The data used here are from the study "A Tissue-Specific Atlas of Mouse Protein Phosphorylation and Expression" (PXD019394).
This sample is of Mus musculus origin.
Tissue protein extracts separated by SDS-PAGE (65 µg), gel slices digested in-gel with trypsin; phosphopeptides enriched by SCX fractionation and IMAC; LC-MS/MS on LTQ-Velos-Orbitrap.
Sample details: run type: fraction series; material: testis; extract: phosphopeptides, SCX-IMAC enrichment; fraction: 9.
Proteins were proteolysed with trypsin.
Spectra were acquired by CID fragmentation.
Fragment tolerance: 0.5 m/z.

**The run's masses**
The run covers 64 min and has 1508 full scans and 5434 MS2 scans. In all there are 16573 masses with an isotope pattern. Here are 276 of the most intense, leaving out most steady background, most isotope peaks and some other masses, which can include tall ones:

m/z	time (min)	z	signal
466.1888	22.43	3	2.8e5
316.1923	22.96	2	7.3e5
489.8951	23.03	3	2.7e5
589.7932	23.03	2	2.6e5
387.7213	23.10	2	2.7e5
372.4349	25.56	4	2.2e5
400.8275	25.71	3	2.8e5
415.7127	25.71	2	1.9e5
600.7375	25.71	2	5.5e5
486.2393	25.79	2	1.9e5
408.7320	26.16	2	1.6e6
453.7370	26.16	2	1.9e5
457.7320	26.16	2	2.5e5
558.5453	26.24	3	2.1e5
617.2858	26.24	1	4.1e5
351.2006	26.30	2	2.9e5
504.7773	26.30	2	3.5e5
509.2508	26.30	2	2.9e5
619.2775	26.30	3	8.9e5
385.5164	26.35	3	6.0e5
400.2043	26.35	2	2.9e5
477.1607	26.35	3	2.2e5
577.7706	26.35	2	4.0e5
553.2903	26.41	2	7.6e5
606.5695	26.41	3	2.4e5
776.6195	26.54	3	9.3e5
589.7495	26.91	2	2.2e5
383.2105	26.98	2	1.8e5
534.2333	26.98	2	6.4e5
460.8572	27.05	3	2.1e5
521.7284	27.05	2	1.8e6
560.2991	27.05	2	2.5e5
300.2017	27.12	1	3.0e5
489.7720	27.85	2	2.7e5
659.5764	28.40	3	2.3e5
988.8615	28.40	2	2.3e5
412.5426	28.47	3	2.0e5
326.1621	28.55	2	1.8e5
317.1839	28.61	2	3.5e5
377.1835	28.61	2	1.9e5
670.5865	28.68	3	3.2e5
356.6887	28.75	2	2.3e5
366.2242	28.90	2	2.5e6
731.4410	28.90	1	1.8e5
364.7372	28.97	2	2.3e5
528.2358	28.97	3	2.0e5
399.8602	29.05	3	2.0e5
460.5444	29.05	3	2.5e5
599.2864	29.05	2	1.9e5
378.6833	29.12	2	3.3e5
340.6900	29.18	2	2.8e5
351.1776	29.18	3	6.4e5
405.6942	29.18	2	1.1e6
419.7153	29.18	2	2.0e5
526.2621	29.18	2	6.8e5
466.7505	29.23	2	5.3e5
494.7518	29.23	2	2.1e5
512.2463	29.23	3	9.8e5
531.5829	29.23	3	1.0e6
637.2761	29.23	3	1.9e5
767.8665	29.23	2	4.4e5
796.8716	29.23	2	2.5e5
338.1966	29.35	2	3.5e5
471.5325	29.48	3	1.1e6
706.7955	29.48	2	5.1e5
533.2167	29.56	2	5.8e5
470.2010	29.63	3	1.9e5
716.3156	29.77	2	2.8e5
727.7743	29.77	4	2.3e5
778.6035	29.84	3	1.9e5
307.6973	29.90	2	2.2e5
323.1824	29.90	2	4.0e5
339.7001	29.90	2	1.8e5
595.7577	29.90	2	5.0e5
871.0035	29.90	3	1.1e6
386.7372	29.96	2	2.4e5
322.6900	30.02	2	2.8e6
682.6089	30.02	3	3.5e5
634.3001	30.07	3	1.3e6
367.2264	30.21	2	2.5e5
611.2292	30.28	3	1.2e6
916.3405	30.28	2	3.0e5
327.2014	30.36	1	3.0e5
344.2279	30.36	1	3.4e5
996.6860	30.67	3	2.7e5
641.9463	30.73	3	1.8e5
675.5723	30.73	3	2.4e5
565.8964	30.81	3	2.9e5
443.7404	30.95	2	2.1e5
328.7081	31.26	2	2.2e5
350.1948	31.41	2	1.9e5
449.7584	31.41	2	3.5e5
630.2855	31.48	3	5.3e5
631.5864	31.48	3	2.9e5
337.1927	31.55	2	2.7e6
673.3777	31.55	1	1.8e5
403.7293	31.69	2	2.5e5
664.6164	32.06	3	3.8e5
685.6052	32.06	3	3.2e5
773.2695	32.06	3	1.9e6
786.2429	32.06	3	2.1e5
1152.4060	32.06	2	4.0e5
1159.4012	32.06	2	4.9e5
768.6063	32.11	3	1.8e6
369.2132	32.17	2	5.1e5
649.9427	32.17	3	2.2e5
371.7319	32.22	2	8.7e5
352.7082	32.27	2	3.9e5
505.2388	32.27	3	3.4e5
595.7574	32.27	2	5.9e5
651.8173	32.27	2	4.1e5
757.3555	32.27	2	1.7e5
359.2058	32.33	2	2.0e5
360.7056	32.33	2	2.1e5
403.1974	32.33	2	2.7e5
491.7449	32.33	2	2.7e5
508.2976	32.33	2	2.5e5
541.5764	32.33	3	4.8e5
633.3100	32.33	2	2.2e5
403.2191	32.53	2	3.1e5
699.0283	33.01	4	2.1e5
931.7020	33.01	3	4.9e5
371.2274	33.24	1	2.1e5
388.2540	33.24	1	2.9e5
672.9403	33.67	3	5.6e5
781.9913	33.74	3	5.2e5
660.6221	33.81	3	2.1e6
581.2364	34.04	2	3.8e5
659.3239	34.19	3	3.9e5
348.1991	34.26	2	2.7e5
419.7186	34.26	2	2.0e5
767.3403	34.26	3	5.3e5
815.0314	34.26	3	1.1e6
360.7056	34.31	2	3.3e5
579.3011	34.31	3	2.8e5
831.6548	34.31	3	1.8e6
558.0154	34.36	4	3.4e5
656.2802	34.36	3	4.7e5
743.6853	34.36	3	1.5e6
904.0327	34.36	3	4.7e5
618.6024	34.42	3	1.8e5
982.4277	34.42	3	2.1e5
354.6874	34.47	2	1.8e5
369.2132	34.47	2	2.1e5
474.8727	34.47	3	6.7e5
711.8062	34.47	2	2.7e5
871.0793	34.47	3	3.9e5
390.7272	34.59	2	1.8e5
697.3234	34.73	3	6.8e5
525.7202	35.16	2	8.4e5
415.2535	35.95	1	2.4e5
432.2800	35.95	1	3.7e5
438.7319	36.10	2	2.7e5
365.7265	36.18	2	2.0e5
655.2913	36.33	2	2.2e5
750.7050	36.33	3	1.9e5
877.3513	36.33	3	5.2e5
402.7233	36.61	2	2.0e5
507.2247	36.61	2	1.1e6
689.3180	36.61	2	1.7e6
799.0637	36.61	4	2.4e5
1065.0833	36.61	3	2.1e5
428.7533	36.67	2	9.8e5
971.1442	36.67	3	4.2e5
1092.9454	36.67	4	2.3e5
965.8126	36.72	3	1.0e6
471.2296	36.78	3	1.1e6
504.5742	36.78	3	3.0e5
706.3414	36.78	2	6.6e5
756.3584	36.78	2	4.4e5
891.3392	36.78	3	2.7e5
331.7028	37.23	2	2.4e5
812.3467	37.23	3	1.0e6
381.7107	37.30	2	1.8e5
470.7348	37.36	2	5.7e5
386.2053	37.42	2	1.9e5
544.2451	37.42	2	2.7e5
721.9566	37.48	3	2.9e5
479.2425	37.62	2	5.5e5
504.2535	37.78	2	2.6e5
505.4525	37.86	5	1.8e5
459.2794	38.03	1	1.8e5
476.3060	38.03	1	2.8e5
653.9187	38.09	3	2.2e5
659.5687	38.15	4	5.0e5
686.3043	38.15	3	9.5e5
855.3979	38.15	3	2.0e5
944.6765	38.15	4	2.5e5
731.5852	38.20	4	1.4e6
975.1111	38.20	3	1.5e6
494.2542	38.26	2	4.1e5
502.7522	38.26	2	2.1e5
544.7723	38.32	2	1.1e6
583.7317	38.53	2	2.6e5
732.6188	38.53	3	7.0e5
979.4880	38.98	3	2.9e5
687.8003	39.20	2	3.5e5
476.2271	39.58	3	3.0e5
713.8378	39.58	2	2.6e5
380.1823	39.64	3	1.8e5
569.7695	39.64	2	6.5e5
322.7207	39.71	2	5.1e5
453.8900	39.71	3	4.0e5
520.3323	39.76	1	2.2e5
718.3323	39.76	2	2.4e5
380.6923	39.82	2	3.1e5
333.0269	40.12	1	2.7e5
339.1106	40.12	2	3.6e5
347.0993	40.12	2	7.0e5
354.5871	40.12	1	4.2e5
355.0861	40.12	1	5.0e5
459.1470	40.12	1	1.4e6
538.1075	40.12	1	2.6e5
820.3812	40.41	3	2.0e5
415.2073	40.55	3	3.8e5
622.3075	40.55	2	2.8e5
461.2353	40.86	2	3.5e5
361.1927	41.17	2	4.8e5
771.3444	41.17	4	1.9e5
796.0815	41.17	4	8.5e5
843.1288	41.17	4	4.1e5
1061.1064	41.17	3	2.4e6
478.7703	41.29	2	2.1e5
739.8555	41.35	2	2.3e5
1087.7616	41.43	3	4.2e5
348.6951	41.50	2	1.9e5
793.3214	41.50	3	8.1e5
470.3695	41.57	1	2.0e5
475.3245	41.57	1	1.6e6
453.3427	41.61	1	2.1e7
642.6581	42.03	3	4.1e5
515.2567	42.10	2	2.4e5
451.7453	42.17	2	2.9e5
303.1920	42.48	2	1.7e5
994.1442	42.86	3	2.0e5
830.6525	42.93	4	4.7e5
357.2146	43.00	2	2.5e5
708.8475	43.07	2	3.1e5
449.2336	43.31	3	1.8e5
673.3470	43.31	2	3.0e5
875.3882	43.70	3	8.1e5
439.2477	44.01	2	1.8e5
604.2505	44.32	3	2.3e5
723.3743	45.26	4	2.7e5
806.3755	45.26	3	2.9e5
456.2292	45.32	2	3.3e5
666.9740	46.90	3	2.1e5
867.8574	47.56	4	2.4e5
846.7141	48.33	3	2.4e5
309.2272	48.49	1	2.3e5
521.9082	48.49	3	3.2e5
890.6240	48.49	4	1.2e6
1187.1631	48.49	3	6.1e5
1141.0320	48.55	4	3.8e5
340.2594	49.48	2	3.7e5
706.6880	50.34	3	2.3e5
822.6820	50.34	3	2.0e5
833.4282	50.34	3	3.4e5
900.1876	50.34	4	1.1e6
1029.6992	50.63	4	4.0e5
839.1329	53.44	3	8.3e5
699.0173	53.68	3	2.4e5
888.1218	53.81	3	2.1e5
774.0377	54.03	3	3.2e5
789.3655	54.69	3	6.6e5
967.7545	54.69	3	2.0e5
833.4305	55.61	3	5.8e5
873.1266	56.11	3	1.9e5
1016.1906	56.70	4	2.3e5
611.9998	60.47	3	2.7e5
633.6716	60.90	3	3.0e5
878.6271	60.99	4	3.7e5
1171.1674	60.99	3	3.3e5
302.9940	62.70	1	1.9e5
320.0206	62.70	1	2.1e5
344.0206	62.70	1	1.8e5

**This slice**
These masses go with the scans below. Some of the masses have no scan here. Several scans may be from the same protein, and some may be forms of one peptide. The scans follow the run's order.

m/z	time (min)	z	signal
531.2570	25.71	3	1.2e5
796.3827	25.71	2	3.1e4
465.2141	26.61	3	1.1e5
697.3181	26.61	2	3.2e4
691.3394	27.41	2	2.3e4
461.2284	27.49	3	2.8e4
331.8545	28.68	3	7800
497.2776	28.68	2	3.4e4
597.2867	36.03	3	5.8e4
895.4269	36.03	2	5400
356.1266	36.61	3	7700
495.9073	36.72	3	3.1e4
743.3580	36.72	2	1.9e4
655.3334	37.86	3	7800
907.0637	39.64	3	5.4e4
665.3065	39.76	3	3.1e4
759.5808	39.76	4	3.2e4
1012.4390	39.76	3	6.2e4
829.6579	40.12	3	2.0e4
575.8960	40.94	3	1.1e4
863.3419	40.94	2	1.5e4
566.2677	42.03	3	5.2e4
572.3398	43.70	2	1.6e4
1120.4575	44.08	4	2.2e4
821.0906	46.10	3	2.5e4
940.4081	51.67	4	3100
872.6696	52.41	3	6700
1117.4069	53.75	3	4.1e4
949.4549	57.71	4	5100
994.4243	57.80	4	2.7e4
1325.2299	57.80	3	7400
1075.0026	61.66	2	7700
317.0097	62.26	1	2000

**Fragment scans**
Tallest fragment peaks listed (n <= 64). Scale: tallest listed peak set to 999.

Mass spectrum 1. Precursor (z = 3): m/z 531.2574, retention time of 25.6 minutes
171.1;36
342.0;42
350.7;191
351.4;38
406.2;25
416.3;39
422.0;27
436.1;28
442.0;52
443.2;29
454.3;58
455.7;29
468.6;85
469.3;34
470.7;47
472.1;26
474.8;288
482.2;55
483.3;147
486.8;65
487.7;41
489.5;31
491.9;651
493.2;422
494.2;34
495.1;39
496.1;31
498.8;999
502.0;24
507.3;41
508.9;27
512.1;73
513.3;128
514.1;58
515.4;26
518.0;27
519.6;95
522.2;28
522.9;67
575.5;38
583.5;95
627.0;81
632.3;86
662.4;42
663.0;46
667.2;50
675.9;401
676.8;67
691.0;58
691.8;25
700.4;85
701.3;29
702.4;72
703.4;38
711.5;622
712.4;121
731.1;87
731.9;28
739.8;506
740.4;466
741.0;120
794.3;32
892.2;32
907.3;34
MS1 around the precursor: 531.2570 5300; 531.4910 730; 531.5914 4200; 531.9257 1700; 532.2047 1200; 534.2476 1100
Call: LGASNS(ph)PGQPNSVKR
Match confidence: 98%
Protein: RNA-binding protein 25 (Rbm25, B2RY56)
Peak labels: 498.8 = prec-H3PO4^3+, 491.9 = y9^2+, 711.5 = y13^2+, 739.8 = y14^2+, 675.9 = y12^2+, 474.8 = y13^3+, 350.7 = y6^2+, 483.3 = y9-NH3^2+ or y9-H2O^2+, 583.5 = y11-H3PO4^2+, 731.1 = y14-H2O^2+, 632.3 = y11^2+, 700.4 = y6, 627.0 = y12-H3PO4^2+, 691.0 = y14-H3PO4^2+, 662.4 = y13-H3PO4^2+, 171.1 = b2, 794.3 = b9-H3PO4, 489.5 = y4, 701.3 = y6 13C

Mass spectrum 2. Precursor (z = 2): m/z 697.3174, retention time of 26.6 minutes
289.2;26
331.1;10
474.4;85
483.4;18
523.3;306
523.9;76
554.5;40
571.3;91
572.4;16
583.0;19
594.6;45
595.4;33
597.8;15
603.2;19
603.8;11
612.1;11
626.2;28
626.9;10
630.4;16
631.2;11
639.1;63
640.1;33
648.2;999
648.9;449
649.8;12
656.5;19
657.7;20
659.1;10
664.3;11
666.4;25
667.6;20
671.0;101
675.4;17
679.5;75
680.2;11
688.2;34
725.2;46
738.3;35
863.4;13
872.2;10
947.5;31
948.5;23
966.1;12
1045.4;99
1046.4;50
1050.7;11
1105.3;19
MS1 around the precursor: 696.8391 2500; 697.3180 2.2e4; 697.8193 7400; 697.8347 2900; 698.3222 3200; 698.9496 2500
Call: TSC(cam)PPLS(ph)PGKGGR
Match confidence: 99%
Protein: BTB/POZ domain-containing protein KCTD19 (Kctd19, Q562E2)
Peak labels: 648.2 = prec-H3PO4^2+, 523.3 = y10^2+, 1045.4 = y10, 571.3 = y6, 474.4 = y5 or y10-H3PO4^2+, 1046.4 = y10 13C, 725.2 = b7-H3PO4, 738.3 = y7, 947.5 = y10-H3PO4, 289.2 = y3, 572.4 = y6 13C

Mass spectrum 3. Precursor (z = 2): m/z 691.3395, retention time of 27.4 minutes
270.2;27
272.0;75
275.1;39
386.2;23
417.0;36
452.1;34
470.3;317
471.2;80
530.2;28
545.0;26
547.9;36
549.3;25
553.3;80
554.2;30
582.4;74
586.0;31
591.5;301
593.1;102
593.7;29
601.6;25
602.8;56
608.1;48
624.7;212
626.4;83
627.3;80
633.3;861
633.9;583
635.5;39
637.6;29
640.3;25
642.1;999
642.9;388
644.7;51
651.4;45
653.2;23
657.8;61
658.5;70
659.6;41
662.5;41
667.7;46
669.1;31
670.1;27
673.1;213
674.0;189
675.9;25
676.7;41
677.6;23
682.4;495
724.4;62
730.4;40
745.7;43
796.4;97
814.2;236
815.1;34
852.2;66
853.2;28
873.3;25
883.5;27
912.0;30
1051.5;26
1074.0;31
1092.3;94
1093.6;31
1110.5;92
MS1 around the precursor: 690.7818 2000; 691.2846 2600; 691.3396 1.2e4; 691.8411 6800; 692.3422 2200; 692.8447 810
Call: LSSLEKSS(ph)PTPR
Match confidence: 90%
Could also be: LSSLEKS(ph)SPTPR (5%)
Localization is not certain.
Protein: Elongation factor 1-delta (Eef1d, P57776)
Peak labels under the best match: 642.1 = prec-H3PO4^2+, 682.4 = prec-H2O^2+, 470.3 = y4, 591.5 = y10^2+, 814.2 = b8-H3PO4, 1092.3 = b10-H2O, 1110.5 = b10, 626.4 = y6-H3PO4, 471.2 = y4 13C, 658.5 = b6, 724.4 = y6, 815.1 = b8-H3PO4 13C, 1093.6 = b10-NH3, 530.2 = b5, 270.2 = b3-H2O, 883.5 = y8-H3PO4, 640.3 = b6-H2O

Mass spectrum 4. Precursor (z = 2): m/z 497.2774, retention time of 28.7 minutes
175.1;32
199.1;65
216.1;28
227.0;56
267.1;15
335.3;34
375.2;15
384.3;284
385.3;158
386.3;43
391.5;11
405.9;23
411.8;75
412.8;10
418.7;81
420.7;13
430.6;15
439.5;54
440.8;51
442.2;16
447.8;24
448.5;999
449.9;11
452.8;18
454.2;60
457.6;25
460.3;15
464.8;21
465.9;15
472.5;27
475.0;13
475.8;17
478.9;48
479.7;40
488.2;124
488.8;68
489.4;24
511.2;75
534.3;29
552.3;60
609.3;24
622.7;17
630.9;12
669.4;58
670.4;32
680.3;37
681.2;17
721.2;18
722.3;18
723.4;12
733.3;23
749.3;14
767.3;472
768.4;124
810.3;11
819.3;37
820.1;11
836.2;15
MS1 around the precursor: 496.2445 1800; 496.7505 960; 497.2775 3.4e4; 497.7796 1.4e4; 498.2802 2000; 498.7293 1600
Call: IISKS(ph)PLR
Match confidence: 99%
Protein: Telomere-associated protein RIF1 (Rif1, Q6PR54)
Peak labels: 448.5 = prec-H3PO4^2+, 767.3 = y6, 384.3 = y6^2+, 768.4 = y6 13C, 488.2 = prec-H2O^2+, 511.2 = b5-H3PO4, 199.1 = a2, 454.2 = y4-H3PO4, 552.3 = y4, 669.4 = y6-H3PO4, 227.0 = b2, 440.8 = y7^2+, 819.3 = b7, 680.3 = y5, 335.3 = y6-H3PO4^2+, 670.4 = y6-H3PO4 13C, 175.1 = y1, 609.3 = b5, 681.2 = y5 13C, 820.1 = b7 13C

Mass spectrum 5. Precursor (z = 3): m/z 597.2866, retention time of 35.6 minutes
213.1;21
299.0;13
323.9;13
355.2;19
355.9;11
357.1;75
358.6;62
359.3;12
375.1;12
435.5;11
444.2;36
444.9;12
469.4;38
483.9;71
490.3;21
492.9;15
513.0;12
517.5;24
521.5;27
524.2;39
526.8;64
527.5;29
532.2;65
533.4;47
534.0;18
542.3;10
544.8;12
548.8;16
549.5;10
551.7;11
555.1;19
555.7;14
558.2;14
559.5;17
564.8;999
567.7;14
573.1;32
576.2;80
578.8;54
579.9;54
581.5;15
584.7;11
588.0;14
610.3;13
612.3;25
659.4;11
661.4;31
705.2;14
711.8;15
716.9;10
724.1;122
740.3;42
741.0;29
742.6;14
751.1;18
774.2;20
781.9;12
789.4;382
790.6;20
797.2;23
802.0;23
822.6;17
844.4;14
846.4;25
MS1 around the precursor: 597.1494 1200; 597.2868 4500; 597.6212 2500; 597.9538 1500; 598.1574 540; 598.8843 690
Call: VLMKS(ph)PS(ph)PALHPPQK
Match confidence: 99%
Protein: 3'-5' RNA helicase YTHDC2 (Ythdc2, B2RR83)
Peak labels: 564.8 = prec-H3PO4^3+, 789.4 = y13^2+, 724.1 = y12^2+, 576.2 = y10^2+, 740.3 = y13-H3PO4^2+, 469.4 = y4, 612.3 = b11-H3PO4^2+, 797.2 = y14-H3PO4^2+, 213.1 = b2

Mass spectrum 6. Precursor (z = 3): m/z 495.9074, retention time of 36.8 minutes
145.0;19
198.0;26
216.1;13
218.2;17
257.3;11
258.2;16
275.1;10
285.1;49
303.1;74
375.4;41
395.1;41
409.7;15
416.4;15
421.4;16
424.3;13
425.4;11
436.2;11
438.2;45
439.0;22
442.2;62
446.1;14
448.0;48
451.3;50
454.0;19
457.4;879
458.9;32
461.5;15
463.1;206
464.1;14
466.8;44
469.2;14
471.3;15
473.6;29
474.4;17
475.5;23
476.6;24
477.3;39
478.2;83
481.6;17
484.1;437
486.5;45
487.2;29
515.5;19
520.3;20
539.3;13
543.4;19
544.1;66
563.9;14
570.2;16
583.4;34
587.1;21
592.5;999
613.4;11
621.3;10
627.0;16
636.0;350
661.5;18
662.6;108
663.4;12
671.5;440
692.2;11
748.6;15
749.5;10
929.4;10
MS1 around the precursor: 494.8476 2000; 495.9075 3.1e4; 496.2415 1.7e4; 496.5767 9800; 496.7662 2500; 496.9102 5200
Call: GSASPGLS(ph)PLTPGHK
Match confidence: 99%
Protein: Telomere-associated protein RIF1 (Rif1, Q6PR54)
Peak labels: 592.5 = y11^2+, 457.4 = b6, 671.5 = y13^2+, 636.0 = y12^2+, 463.1 = prec-H3PO4^3+, 662.6 = y13-H2O^2+, 303.1 = b4, 544.1 = y10^2+, 285.1 = b4-H2O, 448.0 = y13^3+, 438.2 = y4, 375.4 = y7^2+, 583.4 = y11-H2O^2+, 458.9 = y8^2+, 198.0 = b3-H2O, 587.1 = y12-H3PO4^2+

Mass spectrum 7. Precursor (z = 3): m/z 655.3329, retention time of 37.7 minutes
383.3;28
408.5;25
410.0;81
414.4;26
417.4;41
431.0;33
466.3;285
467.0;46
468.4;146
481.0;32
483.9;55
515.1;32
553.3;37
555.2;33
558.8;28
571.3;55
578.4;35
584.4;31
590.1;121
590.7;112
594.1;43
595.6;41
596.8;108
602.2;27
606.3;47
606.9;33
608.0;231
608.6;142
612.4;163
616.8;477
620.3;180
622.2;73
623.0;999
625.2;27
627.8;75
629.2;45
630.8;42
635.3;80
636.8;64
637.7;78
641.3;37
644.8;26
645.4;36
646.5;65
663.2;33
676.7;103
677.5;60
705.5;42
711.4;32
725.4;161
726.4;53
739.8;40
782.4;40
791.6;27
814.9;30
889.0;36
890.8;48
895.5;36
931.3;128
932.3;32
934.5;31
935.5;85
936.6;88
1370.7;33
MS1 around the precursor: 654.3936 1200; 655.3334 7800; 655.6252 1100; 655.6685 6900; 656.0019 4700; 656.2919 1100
Call: ALPRRS(ph)TS(ph)PIIGSPPVR
Match confidence: 75%
Could also be: ALPRRS(ph)T(ph)SPIIGSPPVR (10%); ALPRRST(ph)S(ph)PIIGSPPVR (10%)
Localization is not certain.
Protein: Protein PAT1 homolog 1 (Patl1, Q3TC46)
Peak labels under the best match: 623.0 = prec-H3PO4^3+, 466.3 = b8-H3PO4^2+, 620.3 = b10^2+, 612.4 = y6, 725.4 = y7, 468.4 = y4 or y9^2+, 676.7 = b11^2+ or y12-H2O^2+, 935.5 = y9, 627.8 = b11-H3PO4^2+, 636.8 = y12-H3PO4^2+, 571.3 = b10-H3PO4^2+, 726.4 = y7 13C, 705.5 = b12^2+, 553.3 = y11-H3PO4^2+, 895.5 = b16^2+, 1370.7 = y12

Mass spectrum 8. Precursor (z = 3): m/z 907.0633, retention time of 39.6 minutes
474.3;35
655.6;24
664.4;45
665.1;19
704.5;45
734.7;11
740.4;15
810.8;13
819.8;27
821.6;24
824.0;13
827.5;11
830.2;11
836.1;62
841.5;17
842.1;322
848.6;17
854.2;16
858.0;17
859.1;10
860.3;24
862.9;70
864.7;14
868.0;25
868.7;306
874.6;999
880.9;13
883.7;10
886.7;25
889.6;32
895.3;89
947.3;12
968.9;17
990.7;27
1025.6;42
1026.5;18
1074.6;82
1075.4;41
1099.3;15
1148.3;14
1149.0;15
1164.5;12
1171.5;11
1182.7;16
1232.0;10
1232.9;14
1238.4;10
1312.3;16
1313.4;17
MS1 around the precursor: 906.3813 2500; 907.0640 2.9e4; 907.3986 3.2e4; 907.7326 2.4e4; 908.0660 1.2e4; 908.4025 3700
Call: TRS(ph)WESSSPVDRPELEAAS(ph)PTTR
Match confidence: 55%
Could also be: TRSWESSS(ph)PVDRPELEAAS(ph)PTTR (10%); TRSWES(ph)SSPVDRPELEAAS(ph)PTTR (10%); T(ph)RSWESSSPVDRPELEAAS(ph)PTTR (10%)
Localization is not certain.
Protein: Zinc finger C3HC-type protein 1 (Zc3hc1, Q80YV2)
Peak labels under the best match: 874.6 = prec-H3PO4^3+, 895.3 = y8-NH3 or b15-H2O^2+, 1074.6 = b19-H3PO4^2+, 704.5 = y12^2+, 1025.6 = y9, 474.3 = y4, 990.7 = y18^2+, 860.3 = y15^2+, 655.6 = y12-H3PO4^2+, 821.6 = y21^3+, 1026.5 = y9 13C

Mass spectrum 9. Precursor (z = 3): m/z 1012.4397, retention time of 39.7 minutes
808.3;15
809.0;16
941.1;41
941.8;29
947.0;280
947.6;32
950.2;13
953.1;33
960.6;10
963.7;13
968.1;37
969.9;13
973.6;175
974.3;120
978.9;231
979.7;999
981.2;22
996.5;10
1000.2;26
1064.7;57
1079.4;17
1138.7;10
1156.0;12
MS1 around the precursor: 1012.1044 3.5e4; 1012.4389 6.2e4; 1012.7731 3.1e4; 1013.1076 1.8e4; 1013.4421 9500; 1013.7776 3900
Call: NRMGS(ph)GGS(ph)GDGPSVSWSQQTRPAAAVTGR picked at isotope +1
Match confidence: 50%
Protein: Centrosomal protein CCDC61 (Ccdc61, Q3UJV1), if the peptide is right
Peak labels: 979.7 = prec-H3PO4^3+, 978.9 = y19^2+, 974.3 = y28^3+, 1064.7 = y21^2+, 941.1 = y18-H2O^2+, 981.2 = b10-H3PO4

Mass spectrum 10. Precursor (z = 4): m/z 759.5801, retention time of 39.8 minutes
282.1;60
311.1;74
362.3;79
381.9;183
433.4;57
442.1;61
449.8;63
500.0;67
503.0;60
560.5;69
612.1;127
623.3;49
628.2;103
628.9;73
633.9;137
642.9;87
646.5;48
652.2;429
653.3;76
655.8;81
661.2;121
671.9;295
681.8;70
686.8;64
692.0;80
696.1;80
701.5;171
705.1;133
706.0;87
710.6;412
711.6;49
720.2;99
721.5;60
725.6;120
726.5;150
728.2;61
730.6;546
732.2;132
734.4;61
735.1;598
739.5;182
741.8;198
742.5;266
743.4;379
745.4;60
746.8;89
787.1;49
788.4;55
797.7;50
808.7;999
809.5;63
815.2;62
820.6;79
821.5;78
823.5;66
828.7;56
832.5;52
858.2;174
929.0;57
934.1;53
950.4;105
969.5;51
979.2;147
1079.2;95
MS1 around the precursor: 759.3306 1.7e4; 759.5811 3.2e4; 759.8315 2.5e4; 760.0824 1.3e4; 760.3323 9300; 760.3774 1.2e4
Call: NRMGS(ph)GGSGDGPS(ph)VSWSQQTRPAAAVTGR picked at isotope +1
Match confidence: 30%
Could also be: NRMGSGGS(ph)GDGPS(ph)VSWSQQTRPAAAVTGR picked at isotope +1 (30%); NRMGS(ph)GGS(ph)GDGPSVSWSQQTRPAAAVTGR picked at isotope +1 (30%)
Localization is not certain.
Protein: Centrosomal protein CCDC61 (Ccdc61, Q3UJV1)
Peak labels under the best match: 808.7 = y15^2+, 735.1 = prec-H3PO4^4+, 710.6 = b14^2+, 671.9 = y13^2+, 742.5 = y8, 858.2 = y16^2+, 701.5 = b14-H2O^2+, 705.1 = b15-H3PO4^2+, 612.1 = b13-H3PO4^2+, 449.8 = y9^2+

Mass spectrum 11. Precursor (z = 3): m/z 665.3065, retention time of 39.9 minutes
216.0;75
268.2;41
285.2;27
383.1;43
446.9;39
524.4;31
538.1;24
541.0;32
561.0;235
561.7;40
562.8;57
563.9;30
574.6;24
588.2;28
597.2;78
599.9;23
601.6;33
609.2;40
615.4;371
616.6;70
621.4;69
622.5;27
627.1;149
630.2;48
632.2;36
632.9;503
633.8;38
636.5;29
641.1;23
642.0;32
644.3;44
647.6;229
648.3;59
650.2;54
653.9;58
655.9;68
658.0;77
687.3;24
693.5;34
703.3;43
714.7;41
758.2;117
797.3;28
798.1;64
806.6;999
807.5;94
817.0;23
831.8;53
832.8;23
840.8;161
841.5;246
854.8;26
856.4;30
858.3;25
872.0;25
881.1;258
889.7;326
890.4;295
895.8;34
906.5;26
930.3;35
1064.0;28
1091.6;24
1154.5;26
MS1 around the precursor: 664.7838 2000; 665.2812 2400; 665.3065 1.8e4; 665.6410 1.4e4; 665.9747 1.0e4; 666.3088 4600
Call: SQS(ph)PSISHC(cam)QVEQLVSK
Match confidence: 98%
Protein: HORMA domain-containing protein 1 (Hormad1, Q9D5T7)
Peak labels: 806.6 = y14^2+, 632.9 = prec-H3PO4^3+, 889.7 = y15^2+, 881.1 = b15^2+ or y15-H2O^2+, 561.0 = y15-H3PO4^3+, 840.8 = y15-H3PO4^2+, 758.2 = y13^2+, 658.0 = y11^2+, 383.1 = b3, 703.3 = y6, 285.2 = b3-H3PO4

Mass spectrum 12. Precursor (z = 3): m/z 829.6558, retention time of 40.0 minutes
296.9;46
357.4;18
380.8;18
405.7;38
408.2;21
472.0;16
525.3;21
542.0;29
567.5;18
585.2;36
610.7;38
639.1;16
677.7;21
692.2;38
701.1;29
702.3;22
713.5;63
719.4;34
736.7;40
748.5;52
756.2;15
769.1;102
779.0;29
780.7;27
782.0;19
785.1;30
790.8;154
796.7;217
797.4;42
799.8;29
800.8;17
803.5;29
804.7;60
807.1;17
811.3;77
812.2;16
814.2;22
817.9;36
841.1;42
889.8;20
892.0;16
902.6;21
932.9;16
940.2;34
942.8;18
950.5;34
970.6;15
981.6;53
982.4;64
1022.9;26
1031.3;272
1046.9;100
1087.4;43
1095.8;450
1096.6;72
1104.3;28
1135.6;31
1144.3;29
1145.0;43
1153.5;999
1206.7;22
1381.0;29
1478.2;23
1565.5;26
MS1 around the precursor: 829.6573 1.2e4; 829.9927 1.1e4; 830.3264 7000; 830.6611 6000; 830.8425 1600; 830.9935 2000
Call: KQSQIQNQQS(ph)SDLDS(ph)DVEDY
Match confidence: 50%
Could also be: KQSQIQNQQSS(ph)DLDS(ph)DVEDY (45%)
Localization is not certain.
Protein: DNA ligase 1 (Lig1, P37913)
Peak labels under the best match: 1153.5 = b19^2+, 1095.8 = b18^2+, 1031.3 = b17^2+, 796.7 = prec-H3PO4^3+, 1046.9 = b18-H3PO4^2+, 982.4 = b17-H3PO4^2+, 296.9 = y2, 585.2 = b5, 1104.3 = b19-H3PO4^2+, 1565.5 = b13, 677.7 = b12-H3PO4^2+, 525.3 = y4, 408.2 = y3-H2O, 807.1 = y6

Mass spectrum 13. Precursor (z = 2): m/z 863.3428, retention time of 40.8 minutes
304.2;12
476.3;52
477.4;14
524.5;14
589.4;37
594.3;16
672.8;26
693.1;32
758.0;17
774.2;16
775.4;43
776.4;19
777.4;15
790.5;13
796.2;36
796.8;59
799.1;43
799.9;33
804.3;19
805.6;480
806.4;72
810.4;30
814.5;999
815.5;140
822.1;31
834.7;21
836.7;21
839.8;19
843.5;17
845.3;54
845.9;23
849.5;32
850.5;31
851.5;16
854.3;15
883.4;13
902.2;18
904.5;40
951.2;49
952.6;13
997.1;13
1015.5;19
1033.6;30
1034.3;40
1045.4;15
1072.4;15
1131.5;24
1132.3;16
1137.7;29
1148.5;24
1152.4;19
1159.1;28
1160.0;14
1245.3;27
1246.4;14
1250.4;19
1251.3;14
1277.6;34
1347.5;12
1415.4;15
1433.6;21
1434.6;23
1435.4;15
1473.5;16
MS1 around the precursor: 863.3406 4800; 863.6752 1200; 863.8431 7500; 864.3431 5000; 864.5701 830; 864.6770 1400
Call: HGS(ph)SEDEEWLTAER
Match confidence: 60%
Could also be: HGSS(ph)EDEEWLTAER (35%)
Localization is not certain.
Protein: Ubiquitin carboxyl-terminal hydrolase 9X (Usp9x, P70398)
Peak labels under the best match: 814.5 = prec-H3PO4^2+, 476.3 = y4, 951.2 = b8, 775.4 = y6, 904.5 = y7, 589.4 = y5, 1277.6 = y10, 693.1 = b6, 822.1 = b7, 1033.6 = y8, 1148.5 = y9, 1131.5 = y9-NH3, 1433.6 = y12-H3PO4, 1152.4 = b10-H3PO4, 776.4 = y6 13C, 1132.3 = y9-NH3 13C, 477.4 = y4 13C

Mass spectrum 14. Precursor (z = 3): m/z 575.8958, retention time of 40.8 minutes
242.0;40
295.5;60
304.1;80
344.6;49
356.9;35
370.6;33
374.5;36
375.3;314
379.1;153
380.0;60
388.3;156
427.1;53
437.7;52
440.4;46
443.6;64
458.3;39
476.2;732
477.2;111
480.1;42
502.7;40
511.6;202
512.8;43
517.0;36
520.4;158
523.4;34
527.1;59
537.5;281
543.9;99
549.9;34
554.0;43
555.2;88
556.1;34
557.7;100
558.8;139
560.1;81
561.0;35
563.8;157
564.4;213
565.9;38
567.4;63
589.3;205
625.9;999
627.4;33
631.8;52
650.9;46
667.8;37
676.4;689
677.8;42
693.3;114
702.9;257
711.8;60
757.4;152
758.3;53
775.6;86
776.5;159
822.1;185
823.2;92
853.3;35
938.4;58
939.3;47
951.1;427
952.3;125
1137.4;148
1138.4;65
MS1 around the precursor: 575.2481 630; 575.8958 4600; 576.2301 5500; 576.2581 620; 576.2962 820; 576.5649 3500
Call: HGS(ph)SEDEEWLTAER
Match confidence: 65%
Could also be: HGSS(ph)EDEEWLTAER (35%)
Localization is not certain.
Protein: Ubiquitin carboxyl-terminal hydrolase 9X (Usp9x, P70398)
Peak labels under the best match: 625.9 = b10^2+, 476.2 = y4 or b8^2+, 676.4 = b11^2+, 951.1 = b8, 375.3 = y3, 702.9 = b12-H2O^2+, 589.3 = y5, 822.1 = b7, 776.5 = b13^2+, 520.4 = b9-H3PO4^2+, 388.3 = y6^2+, 757.4 = y6-H2O or y12-H2O^2+, 1137.4 = b9, 952.3 = b8 13C, 693.3 = b6, 823.2 = b7 13C, 775.6 = y6, 560.1 = b5-H2O or b9-H2O^2+, 304.1 = y2, 1138.4 = b9 13C, 711.8 = b12^2+, 427.1 = b8-H3PO4^2+, 480.1 = b5-H3PO4, 458.3 = y4-H2O, 853.3 = b8-H3PO4, 627.4 = b11-H3PO4^2+

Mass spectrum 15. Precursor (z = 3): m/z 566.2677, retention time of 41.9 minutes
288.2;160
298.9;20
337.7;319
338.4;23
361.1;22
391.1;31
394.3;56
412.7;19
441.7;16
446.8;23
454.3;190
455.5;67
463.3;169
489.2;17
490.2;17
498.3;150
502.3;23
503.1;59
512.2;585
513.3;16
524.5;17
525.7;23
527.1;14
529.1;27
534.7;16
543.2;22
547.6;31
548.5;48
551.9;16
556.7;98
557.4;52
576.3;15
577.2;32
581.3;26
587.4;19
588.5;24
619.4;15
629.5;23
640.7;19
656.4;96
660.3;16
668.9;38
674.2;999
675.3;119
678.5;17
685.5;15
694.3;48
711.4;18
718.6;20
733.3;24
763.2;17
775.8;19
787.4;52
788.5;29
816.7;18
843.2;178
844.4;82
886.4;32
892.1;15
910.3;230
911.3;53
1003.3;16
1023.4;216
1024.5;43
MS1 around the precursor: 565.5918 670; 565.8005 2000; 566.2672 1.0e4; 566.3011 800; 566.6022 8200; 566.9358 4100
Call: RSS(ph)GLISELPSEEGR
Match confidence: 65%
Could also be: RS(ph)SGLISELPSEEGR (35%)
Localization is not certain.
Protein: F-actin-uncapping protein LRRC16A (Carmil1, Q6EDY6)
Peak labels under the best match: 674.2 = y6, 512.2 = b9^2+, 337.7 = y6^2+, 910.3 = b8, 1023.4 = b9, 463.3 = b9-H3PO4^2+, 675.3 = y6 13C, 394.3 = y7^2+, 911.3 = b8 13C, 787.4 = y7, 694.3 = b6, 1024.5 = b9 13C, 668.9 = b12^2+, 577.2 = y5, 391.1 = b7^2+, 788.5 = y7 13C, 581.3 = b5, 733.3 = b13^2+, 502.3 = y9^2+, 361.1 = y3, 298.9 = b6-H3PO4^2+

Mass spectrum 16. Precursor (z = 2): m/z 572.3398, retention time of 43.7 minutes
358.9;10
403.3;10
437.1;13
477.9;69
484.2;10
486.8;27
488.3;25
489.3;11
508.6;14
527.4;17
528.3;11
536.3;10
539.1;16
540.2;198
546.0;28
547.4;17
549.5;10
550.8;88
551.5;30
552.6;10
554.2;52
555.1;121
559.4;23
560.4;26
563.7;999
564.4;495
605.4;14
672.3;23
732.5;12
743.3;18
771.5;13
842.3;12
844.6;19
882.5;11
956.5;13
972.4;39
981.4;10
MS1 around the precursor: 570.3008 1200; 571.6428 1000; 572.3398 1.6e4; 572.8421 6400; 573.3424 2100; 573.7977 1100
Call: MGLAWLLLAR
Match confidence: 98%
Protein: Fibroblast growth factor (Fgf22, A0A1X7SB63)
Peak labels: 563.7 = prec-H2O^2+, 672.3 = b6, 559.4 = b5

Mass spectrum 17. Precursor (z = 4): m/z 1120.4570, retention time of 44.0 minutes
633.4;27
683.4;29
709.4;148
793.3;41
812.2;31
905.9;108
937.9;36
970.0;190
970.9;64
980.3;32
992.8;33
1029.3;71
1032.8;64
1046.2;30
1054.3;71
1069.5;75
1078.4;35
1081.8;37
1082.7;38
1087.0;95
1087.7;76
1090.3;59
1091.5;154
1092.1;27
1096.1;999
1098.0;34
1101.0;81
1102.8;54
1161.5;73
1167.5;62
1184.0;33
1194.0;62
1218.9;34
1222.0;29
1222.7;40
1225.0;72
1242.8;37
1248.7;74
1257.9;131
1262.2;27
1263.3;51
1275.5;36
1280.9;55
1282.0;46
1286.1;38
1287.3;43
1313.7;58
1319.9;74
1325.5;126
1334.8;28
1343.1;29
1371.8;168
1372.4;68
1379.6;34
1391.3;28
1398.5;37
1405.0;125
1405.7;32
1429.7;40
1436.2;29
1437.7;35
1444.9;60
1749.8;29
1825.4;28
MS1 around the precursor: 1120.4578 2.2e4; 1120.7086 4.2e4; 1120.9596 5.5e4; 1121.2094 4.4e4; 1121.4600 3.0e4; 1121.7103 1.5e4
Call: APVGT(ph)DDEDSGSATWEEREESPDKPGSPC(cam)ASC(cam)GLDGQWYR
Match confidence: 35%
Could also be: APVGTDDEDSGSATWEEREES(ph)PDKPGSPC(cam)ASC(cam)GLDGQWYR (20%); APVGTDDEDSGS(ph)ATWEEREESPDKPGSPC(cam)ASC(cam)GLDGQWYR (15%); APVGTDDEDS(ph)GSATWEEREESPDKPGSPC(cam)ASC(cam)GLDGQWYR (15%)
Localization is not certain.
Protein: Tudor domain-containing protein 6 (Tdrd6, P61407), if the peptide is right
Peak labels under the best match: 1096.1 = prec-H3PO4^4+, 970.0 = y17^2+, 709.4 = y5, 1257.9 = b35^3+, 1325.5 = y35^3+, 1405.0 = y37^3+ or y38-H3PO4^3+, 905.9 = y16^2+, 1286.1 = b24-H3PO4^2+, 1184.0 = y21^2+, 980.3 = b9, 1222.0 = b23-H3PO4^2+, 1334.8 = b25-H3PO4^2+, 1391.3 = y24^2+

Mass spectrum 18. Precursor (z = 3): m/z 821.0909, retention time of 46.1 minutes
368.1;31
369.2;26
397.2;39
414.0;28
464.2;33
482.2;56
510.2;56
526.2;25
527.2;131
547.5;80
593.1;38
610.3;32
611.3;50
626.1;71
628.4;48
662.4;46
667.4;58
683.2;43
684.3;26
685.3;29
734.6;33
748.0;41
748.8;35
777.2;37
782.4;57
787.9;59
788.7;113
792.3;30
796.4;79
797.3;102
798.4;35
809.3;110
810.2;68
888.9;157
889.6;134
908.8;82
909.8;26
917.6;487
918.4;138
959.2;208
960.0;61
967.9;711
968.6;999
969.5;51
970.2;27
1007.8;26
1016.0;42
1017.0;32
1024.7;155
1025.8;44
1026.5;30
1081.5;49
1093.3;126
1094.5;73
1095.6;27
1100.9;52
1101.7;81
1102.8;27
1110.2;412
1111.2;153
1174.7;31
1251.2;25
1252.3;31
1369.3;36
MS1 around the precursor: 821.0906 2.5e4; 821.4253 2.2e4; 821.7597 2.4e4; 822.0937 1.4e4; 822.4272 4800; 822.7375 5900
Call: QT(ph)EASSRQIEASAAAVRPKKPR
Match confidence: 35%
Could also be: QTEASS(ph)RQIEASAAAVRPKKPR (35%); QTEAS(ph)SRQIEASAAAVRPKKPR (15%)
Localization is not certain.
Protein: Melanoma-associated antigen D1 (Tro, Q6DIC6)
Peak labels under the best match: 967.9 = b8 or b18^2+, 889.6 = y16^2+, 1093.3 = y10, 788.7 = prec-H3PO4^3+, 547.5 = y10^2+, 626.1 = y12^2+

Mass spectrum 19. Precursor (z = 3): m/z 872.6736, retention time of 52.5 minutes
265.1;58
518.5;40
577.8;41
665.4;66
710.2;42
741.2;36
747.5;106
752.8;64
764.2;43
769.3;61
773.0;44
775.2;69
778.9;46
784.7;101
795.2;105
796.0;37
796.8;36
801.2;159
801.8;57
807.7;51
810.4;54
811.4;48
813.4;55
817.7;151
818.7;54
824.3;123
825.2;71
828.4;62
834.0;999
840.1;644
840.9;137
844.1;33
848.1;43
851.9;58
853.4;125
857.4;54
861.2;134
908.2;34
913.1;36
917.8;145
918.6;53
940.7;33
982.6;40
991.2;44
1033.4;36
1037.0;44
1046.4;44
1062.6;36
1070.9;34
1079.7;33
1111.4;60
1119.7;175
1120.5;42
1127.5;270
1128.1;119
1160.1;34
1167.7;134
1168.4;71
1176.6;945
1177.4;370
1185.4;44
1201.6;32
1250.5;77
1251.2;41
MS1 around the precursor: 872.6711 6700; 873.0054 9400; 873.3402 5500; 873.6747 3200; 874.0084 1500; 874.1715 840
Call: DGHQGSKC(cam)S(ph)DS(ph)GEEAEKEFIFV
Match confidence: 45%
Could also be: DGHQGS(ph)KC(cam)SDS(ph)GEEAEKEFIFV (35%); DGHQGS(ph)KC(cam)S(ph)DSGEEAEKEFIFV (20%)
Localization is not certain.
Protein: F-actin-uncapping protein LRRC16A (Carmil1, Q6EDY6)
Peak labels under the best match: 834.0 = b21^3+, 1176.6 = b20^2+, 840.1 = prec-H3PO4^3+, 1127.5 = b20-H3PO4^2+, 1119.7 = b19^2+, 801.2 = b21-H3PO4^3+, 817.7 = b14^2+, 917.8 = b16^2+, 1167.7 = b20-H2O^2+, 853.4 = b15^2+ or b8-NH3, 784.7 = b20^3+, 265.1 = y2, 1046.4 = b18^2+, 710.2 = b7, 1251.2 = y21^2+, 982.6 = y8, 1070.9 = b19-H3PO4^2+

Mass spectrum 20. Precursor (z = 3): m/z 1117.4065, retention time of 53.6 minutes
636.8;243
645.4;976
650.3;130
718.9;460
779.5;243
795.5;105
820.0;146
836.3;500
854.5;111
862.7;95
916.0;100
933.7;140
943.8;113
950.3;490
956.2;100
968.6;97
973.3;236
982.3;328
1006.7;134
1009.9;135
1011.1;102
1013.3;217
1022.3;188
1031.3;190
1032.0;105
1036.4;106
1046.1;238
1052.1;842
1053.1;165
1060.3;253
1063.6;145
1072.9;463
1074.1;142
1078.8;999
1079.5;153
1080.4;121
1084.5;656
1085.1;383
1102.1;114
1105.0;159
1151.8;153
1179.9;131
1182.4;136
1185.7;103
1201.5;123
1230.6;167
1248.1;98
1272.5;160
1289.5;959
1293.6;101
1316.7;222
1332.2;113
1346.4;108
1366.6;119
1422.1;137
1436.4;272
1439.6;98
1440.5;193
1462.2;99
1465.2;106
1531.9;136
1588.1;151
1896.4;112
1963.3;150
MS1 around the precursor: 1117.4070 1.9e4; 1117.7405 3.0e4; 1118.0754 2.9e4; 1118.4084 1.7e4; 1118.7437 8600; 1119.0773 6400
Call: WTSDEEDKS(ph)S(ph)DDDDEFPELNGPFC(cam)AER
Match confidence: 35%
Could also be: WTS(ph)DEEDKS(ph)SDDDDEFPELNGPFC(cam)AER (30%); WTS(ph)DEEDKSS(ph)DDDDEFPELNGPFC(cam)AER (20%); WT(ph)SDEEDKS(ph)SDDDDEFPELNGPFC(cam)AER (10%)
Localization is not certain.
Protein: Leucine-rich repeat-containing protein 46 (Lrrc46, Q9DAP0)
Peak labels under the best match: 645.4 = y11^2+, 1289.5 = y11, 1084.5 = prec-H3PO4^3+, 836.3 = y7, 950.3 = y8, 718.9 = y12^2+, 982.3 = b16-H3PO4^2+, 1436.4 = y12, 1060.3 = b9-H3PO4, 779.5 = y6, 973.3 = b8-H2O, 1013.3 = y17^2+, 1440.5 = b11, 1031.3 = b16^2+, 1272.5 = y11-NH3, 1151.8 = b19-H3PO4^2+, 1063.6 = y9, 1531.9 = y25^2+, 1366.6 = y22^2+, 956.2 = y16^2+, 1439.6 = b24-H3PO4^2+ or y24-H3PO4^2+

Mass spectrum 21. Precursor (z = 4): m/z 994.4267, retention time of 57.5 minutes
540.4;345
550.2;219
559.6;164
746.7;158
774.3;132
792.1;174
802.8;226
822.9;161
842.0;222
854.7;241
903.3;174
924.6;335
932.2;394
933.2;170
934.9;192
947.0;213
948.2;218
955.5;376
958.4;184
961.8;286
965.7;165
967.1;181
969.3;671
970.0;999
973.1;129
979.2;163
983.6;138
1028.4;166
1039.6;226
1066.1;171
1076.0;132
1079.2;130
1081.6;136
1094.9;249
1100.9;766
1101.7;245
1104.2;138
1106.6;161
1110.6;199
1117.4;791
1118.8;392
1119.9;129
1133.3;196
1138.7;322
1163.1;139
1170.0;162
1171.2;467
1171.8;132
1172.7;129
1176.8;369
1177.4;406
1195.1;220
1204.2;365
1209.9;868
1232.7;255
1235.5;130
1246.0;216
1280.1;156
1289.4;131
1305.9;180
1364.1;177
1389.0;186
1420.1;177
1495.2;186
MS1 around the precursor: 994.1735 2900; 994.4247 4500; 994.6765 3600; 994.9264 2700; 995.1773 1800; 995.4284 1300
Call: FTVDLDS(ph)DEDFSGLDEKDEDEDFLPLDAT(ph)PPKAK picked at isotope +1
Match confidence: 50%
Could also be: FT(ph)VDLDSDEDFSGLDEKDEDEDFLPLDAT(ph)PPKAK picked at isotope +1 (35%); FTVDLDSDEDFS(ph)GLDEKDEDEDFLPLDAT(ph)PPKAK picked at isotope +1 (10%)
Localization is not certain.
Protein: DNA topoisomerase 2-alpha (Top2a, Q01320)
Peak labels under the best match: 970.0 = prec-H3PO4^4+, 1209.9 = y31^3+ or y32-H3PO4^3+, 1117.4 = y10, 1171.2 = y30^3+, 1176.8 = b20^2+ or y20^2+, 540.4 = y5, 1232.7 = b21-H2O^2+, 1039.6 = y27^3+, 842.0 = y22^3+, 1110.6 = b19-H2O^2+ or y19-H2O^2+, 958.4 = y25^3+, 1305.9 = y23^2+, 1420.1 = b24-H2O^2+, 822.9 = y21^3+, 774.3 = y7-H2O

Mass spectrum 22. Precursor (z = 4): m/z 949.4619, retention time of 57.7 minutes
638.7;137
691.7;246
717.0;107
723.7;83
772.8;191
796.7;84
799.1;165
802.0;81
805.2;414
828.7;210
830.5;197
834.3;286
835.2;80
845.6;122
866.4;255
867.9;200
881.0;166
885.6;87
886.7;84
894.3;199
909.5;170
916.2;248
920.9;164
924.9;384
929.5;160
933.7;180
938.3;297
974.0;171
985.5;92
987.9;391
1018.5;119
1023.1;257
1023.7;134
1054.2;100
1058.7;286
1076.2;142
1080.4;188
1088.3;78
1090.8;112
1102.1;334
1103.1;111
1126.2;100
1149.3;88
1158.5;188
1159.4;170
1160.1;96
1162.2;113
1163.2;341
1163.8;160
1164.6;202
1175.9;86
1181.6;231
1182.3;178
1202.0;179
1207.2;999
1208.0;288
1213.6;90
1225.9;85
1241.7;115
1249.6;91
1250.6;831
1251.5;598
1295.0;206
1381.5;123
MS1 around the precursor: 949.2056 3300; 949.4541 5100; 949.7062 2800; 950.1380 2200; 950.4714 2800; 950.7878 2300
Call: LPTPQLSLEDSISPLSAAVSQDIQGSRC(cam)S(ph)EDERK picked at isotope +1
Match confidence: 55%
Could also be: LPTPQLSLEDSISPLSAAVSQDIQGS(ph)RC(cam)SEDERK picked at isotope +1 (35%)
Localization is not certain.
Protein: Tudor domain-containing protein 6 (Tdrd6, P61407)
Peak labels under the best match: 1207.2 = y21^2+, 1250.6 = y22^2+, 805.2 = y21^3+, 924.9 = prec-H3PO4^4+, 1102.1 = y19^2+, 1058.7 = y18^2+, 1023.1 = y17^2+, 1181.6 = b11, 1164.6 = b11-NH3, 830.5 = y13^2+, 1182.3 = b23^2+

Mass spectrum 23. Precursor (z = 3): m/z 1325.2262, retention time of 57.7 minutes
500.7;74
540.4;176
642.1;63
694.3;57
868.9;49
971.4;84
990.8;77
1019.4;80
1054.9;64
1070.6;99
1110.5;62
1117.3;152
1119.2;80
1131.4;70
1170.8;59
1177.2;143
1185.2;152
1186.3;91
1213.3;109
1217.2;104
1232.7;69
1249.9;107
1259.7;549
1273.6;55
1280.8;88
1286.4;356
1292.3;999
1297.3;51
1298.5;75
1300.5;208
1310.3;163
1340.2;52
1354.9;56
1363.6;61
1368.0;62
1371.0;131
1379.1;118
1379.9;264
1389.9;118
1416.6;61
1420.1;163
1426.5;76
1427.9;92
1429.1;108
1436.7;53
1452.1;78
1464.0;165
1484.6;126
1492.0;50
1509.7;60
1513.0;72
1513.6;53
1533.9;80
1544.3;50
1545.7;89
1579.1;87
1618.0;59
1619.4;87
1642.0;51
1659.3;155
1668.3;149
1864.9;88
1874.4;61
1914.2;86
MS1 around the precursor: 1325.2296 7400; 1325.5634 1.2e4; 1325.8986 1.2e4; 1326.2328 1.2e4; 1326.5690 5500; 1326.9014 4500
Call: FTVDLDS(ph)DEDFSGLDEKDEDEDFLPLDAT(ph)PPKAK
Match confidence: 55%
Could also be: FT(ph)VDLDSDEDFSGLDEKDEDEDFLPLDAT(ph)PPKAK (35%)
Localization is not certain.
Protein: DNA topoisomerase 2-alpha (Top2a, Q01320)
Peak labels under the best match: 1292.3 = prec-H3PO4^3+, 1379.9 = b24-H3PO4^2+, 540.4 = y5, 1420.1 = b24-H2O^2+, 1117.3 = y10, 1177.2 = y20^2+ or b20^2+, 1379.1 = y24^2+, 1429.1 = b24^2+, 1249.9 = b22-H3PO4^2+, 1217.2 = b10, 1070.6 = b19-H3PO4^2+ or y19-H3PO4^2+, 1864.9 = y33-H3PO4^2+ or b33-H3PO4^2+, 1914.2 = b33^2+ or y33^2+, 1533.9 = b26^2+, 1019.4 = y10-H3PO4, 1452.1 = y26-H3PO4^2+, 990.8 = y17^2+, 1509.7 = y27-H3PO4^2+, 1618.0 = b28-H2O^2+, 694.3 = y7-H3PO4, 1436.7 = y25^2+, 1642.0 = y28^2+, 1492.0 = y26-H2O^2+

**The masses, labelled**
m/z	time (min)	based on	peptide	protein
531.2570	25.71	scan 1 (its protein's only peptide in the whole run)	LGASNS(ph)PGQPNSVKR	Rbm25 (rests on one peptide)
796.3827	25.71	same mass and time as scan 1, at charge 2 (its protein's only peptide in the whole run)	LGASNS(ph)PGQPNSVKR	Rbm25 (rests on one peptide)
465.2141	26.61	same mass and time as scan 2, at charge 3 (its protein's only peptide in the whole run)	TSC(cam)PPLS(ph)PGKGGR	Kctd19 (rests on one peptide)
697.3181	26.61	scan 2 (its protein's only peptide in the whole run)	TSC(cam)PPLS(ph)PGKGGR	Kctd19 (rests on one peptide)
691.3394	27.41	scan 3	LSSLEKSS(ph)PTPR (site uncertain)	Eef1d
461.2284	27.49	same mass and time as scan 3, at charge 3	LSSLEKSS(ph)PTPR (site uncertain)	Eef1d
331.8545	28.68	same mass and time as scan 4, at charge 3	IISKS(ph)PLR	Rif1
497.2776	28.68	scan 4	IISKS(ph)PLR	Rif1
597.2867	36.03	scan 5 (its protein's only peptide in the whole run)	VLMKS(ph)PS(ph)PALHPPQK	Ythdc2 (rests on one peptide)
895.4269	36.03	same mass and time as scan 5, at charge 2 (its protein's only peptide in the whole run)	VLMKS(ph)PS(ph)PALHPPQK	Ythdc2 (rests on one peptide)
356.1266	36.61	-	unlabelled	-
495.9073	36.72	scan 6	GSASPGLS(ph)PLTPGHK	Rif1
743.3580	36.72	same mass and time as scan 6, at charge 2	GSASPGLS(ph)PLTPGHK	Rif1
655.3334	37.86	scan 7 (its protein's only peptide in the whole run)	ALPRRS(ph)TS(ph)PIIGSPPVR (site uncertain)	Patl1 (rests on one peptide)
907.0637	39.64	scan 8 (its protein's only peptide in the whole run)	TRS(ph)WESSSPVDRPELEAAS(ph)PTTR (site uncertain)	Zc3hc1 (rests on one peptide)
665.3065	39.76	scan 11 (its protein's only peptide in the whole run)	SQS(ph)PSISHC(cam)QVEQLVSK	Hormad1 (rests on one peptide)
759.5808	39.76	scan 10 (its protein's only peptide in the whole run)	NRMGS(ph)GGSGDGPS(ph)VSWSQQTRPAAAVTGR picked at isotope +1 (site uncertain)	Ccdc61 (rests on one peptide)
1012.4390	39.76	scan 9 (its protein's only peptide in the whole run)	NRMGS(ph)GGS(ph)GDGPSVSWSQQTRPAAAVTGR picked at isotope +1 (uncertain)	Ccdc61, if the peptide is right (rests on one peptide)
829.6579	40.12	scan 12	KQSQIQNQQS(ph)SDLDS(ph)DVEDY (site uncertain)	Lig1
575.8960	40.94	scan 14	HGS(ph)SEDEEWLTAER (site uncertain)	Usp9x
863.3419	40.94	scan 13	HGS(ph)SEDEEWLTAER (site uncertain)	Usp9x
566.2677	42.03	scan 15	RSS(ph)GLISELPSEEGR (site uncertain)	Carmil1
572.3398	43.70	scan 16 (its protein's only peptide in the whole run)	MGLAWLLLAR	Fgf22 (rests on one peptide)
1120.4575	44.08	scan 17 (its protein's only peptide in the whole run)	APVGT(ph)DDEDSGSATWEEREESPDKPGSPC(cam)ASC(cam)GLDGQWYR (only a guess)	Tdrd6, if the peptide is right (rests on one peptide)
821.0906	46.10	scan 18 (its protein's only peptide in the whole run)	QT(ph)EASSRQIEASAAAVRPKKPR (site uncertain)	Tro (rests on one peptide)
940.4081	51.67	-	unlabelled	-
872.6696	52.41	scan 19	DGHQGSKC(cam)S(ph)DS(ph)GEEAEKEFIFV (site uncertain)	Carmil1
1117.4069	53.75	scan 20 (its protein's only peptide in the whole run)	WTSDEEDKS(ph)S(ph)DDDDEFPELNGPFC(cam)AER (site uncertain)	Lrrc46 (rests on one peptide)
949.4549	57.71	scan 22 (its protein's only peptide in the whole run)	LPTPQLSLEDSISPLSAAVSQDIQGSRC(cam)S(ph)EDERK picked at isotope +1 (site uncertain)	Tdrd6 (rests on one peptide)
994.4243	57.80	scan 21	FTVDLDS(ph)DEDFSGLDEKDEDEDFLPLDAT(ph)PPKAK picked at isotope +1 (site uncertain)	Top2a
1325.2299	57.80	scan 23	FTVDLDS(ph)DEDFSGLDEKDEDEDFLPLDAT(ph)PPKAK (site uncertain)	Top2a
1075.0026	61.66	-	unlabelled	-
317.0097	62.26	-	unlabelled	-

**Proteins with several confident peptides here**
- Scans 4 and 6: 2 peptides of Telomere-associated protein RIF1 (Rif1, Q6PR54). These scans cover residues 384-398 and 1435-1442 of its 2419 residues.
- Scans 15 and 19: 2 peptides of F-actin-uncapping protein LRRC16A (Carmil1, Q6EDY6). These scans cover residues 970-984 and 1353-1374 of its 1374 residues.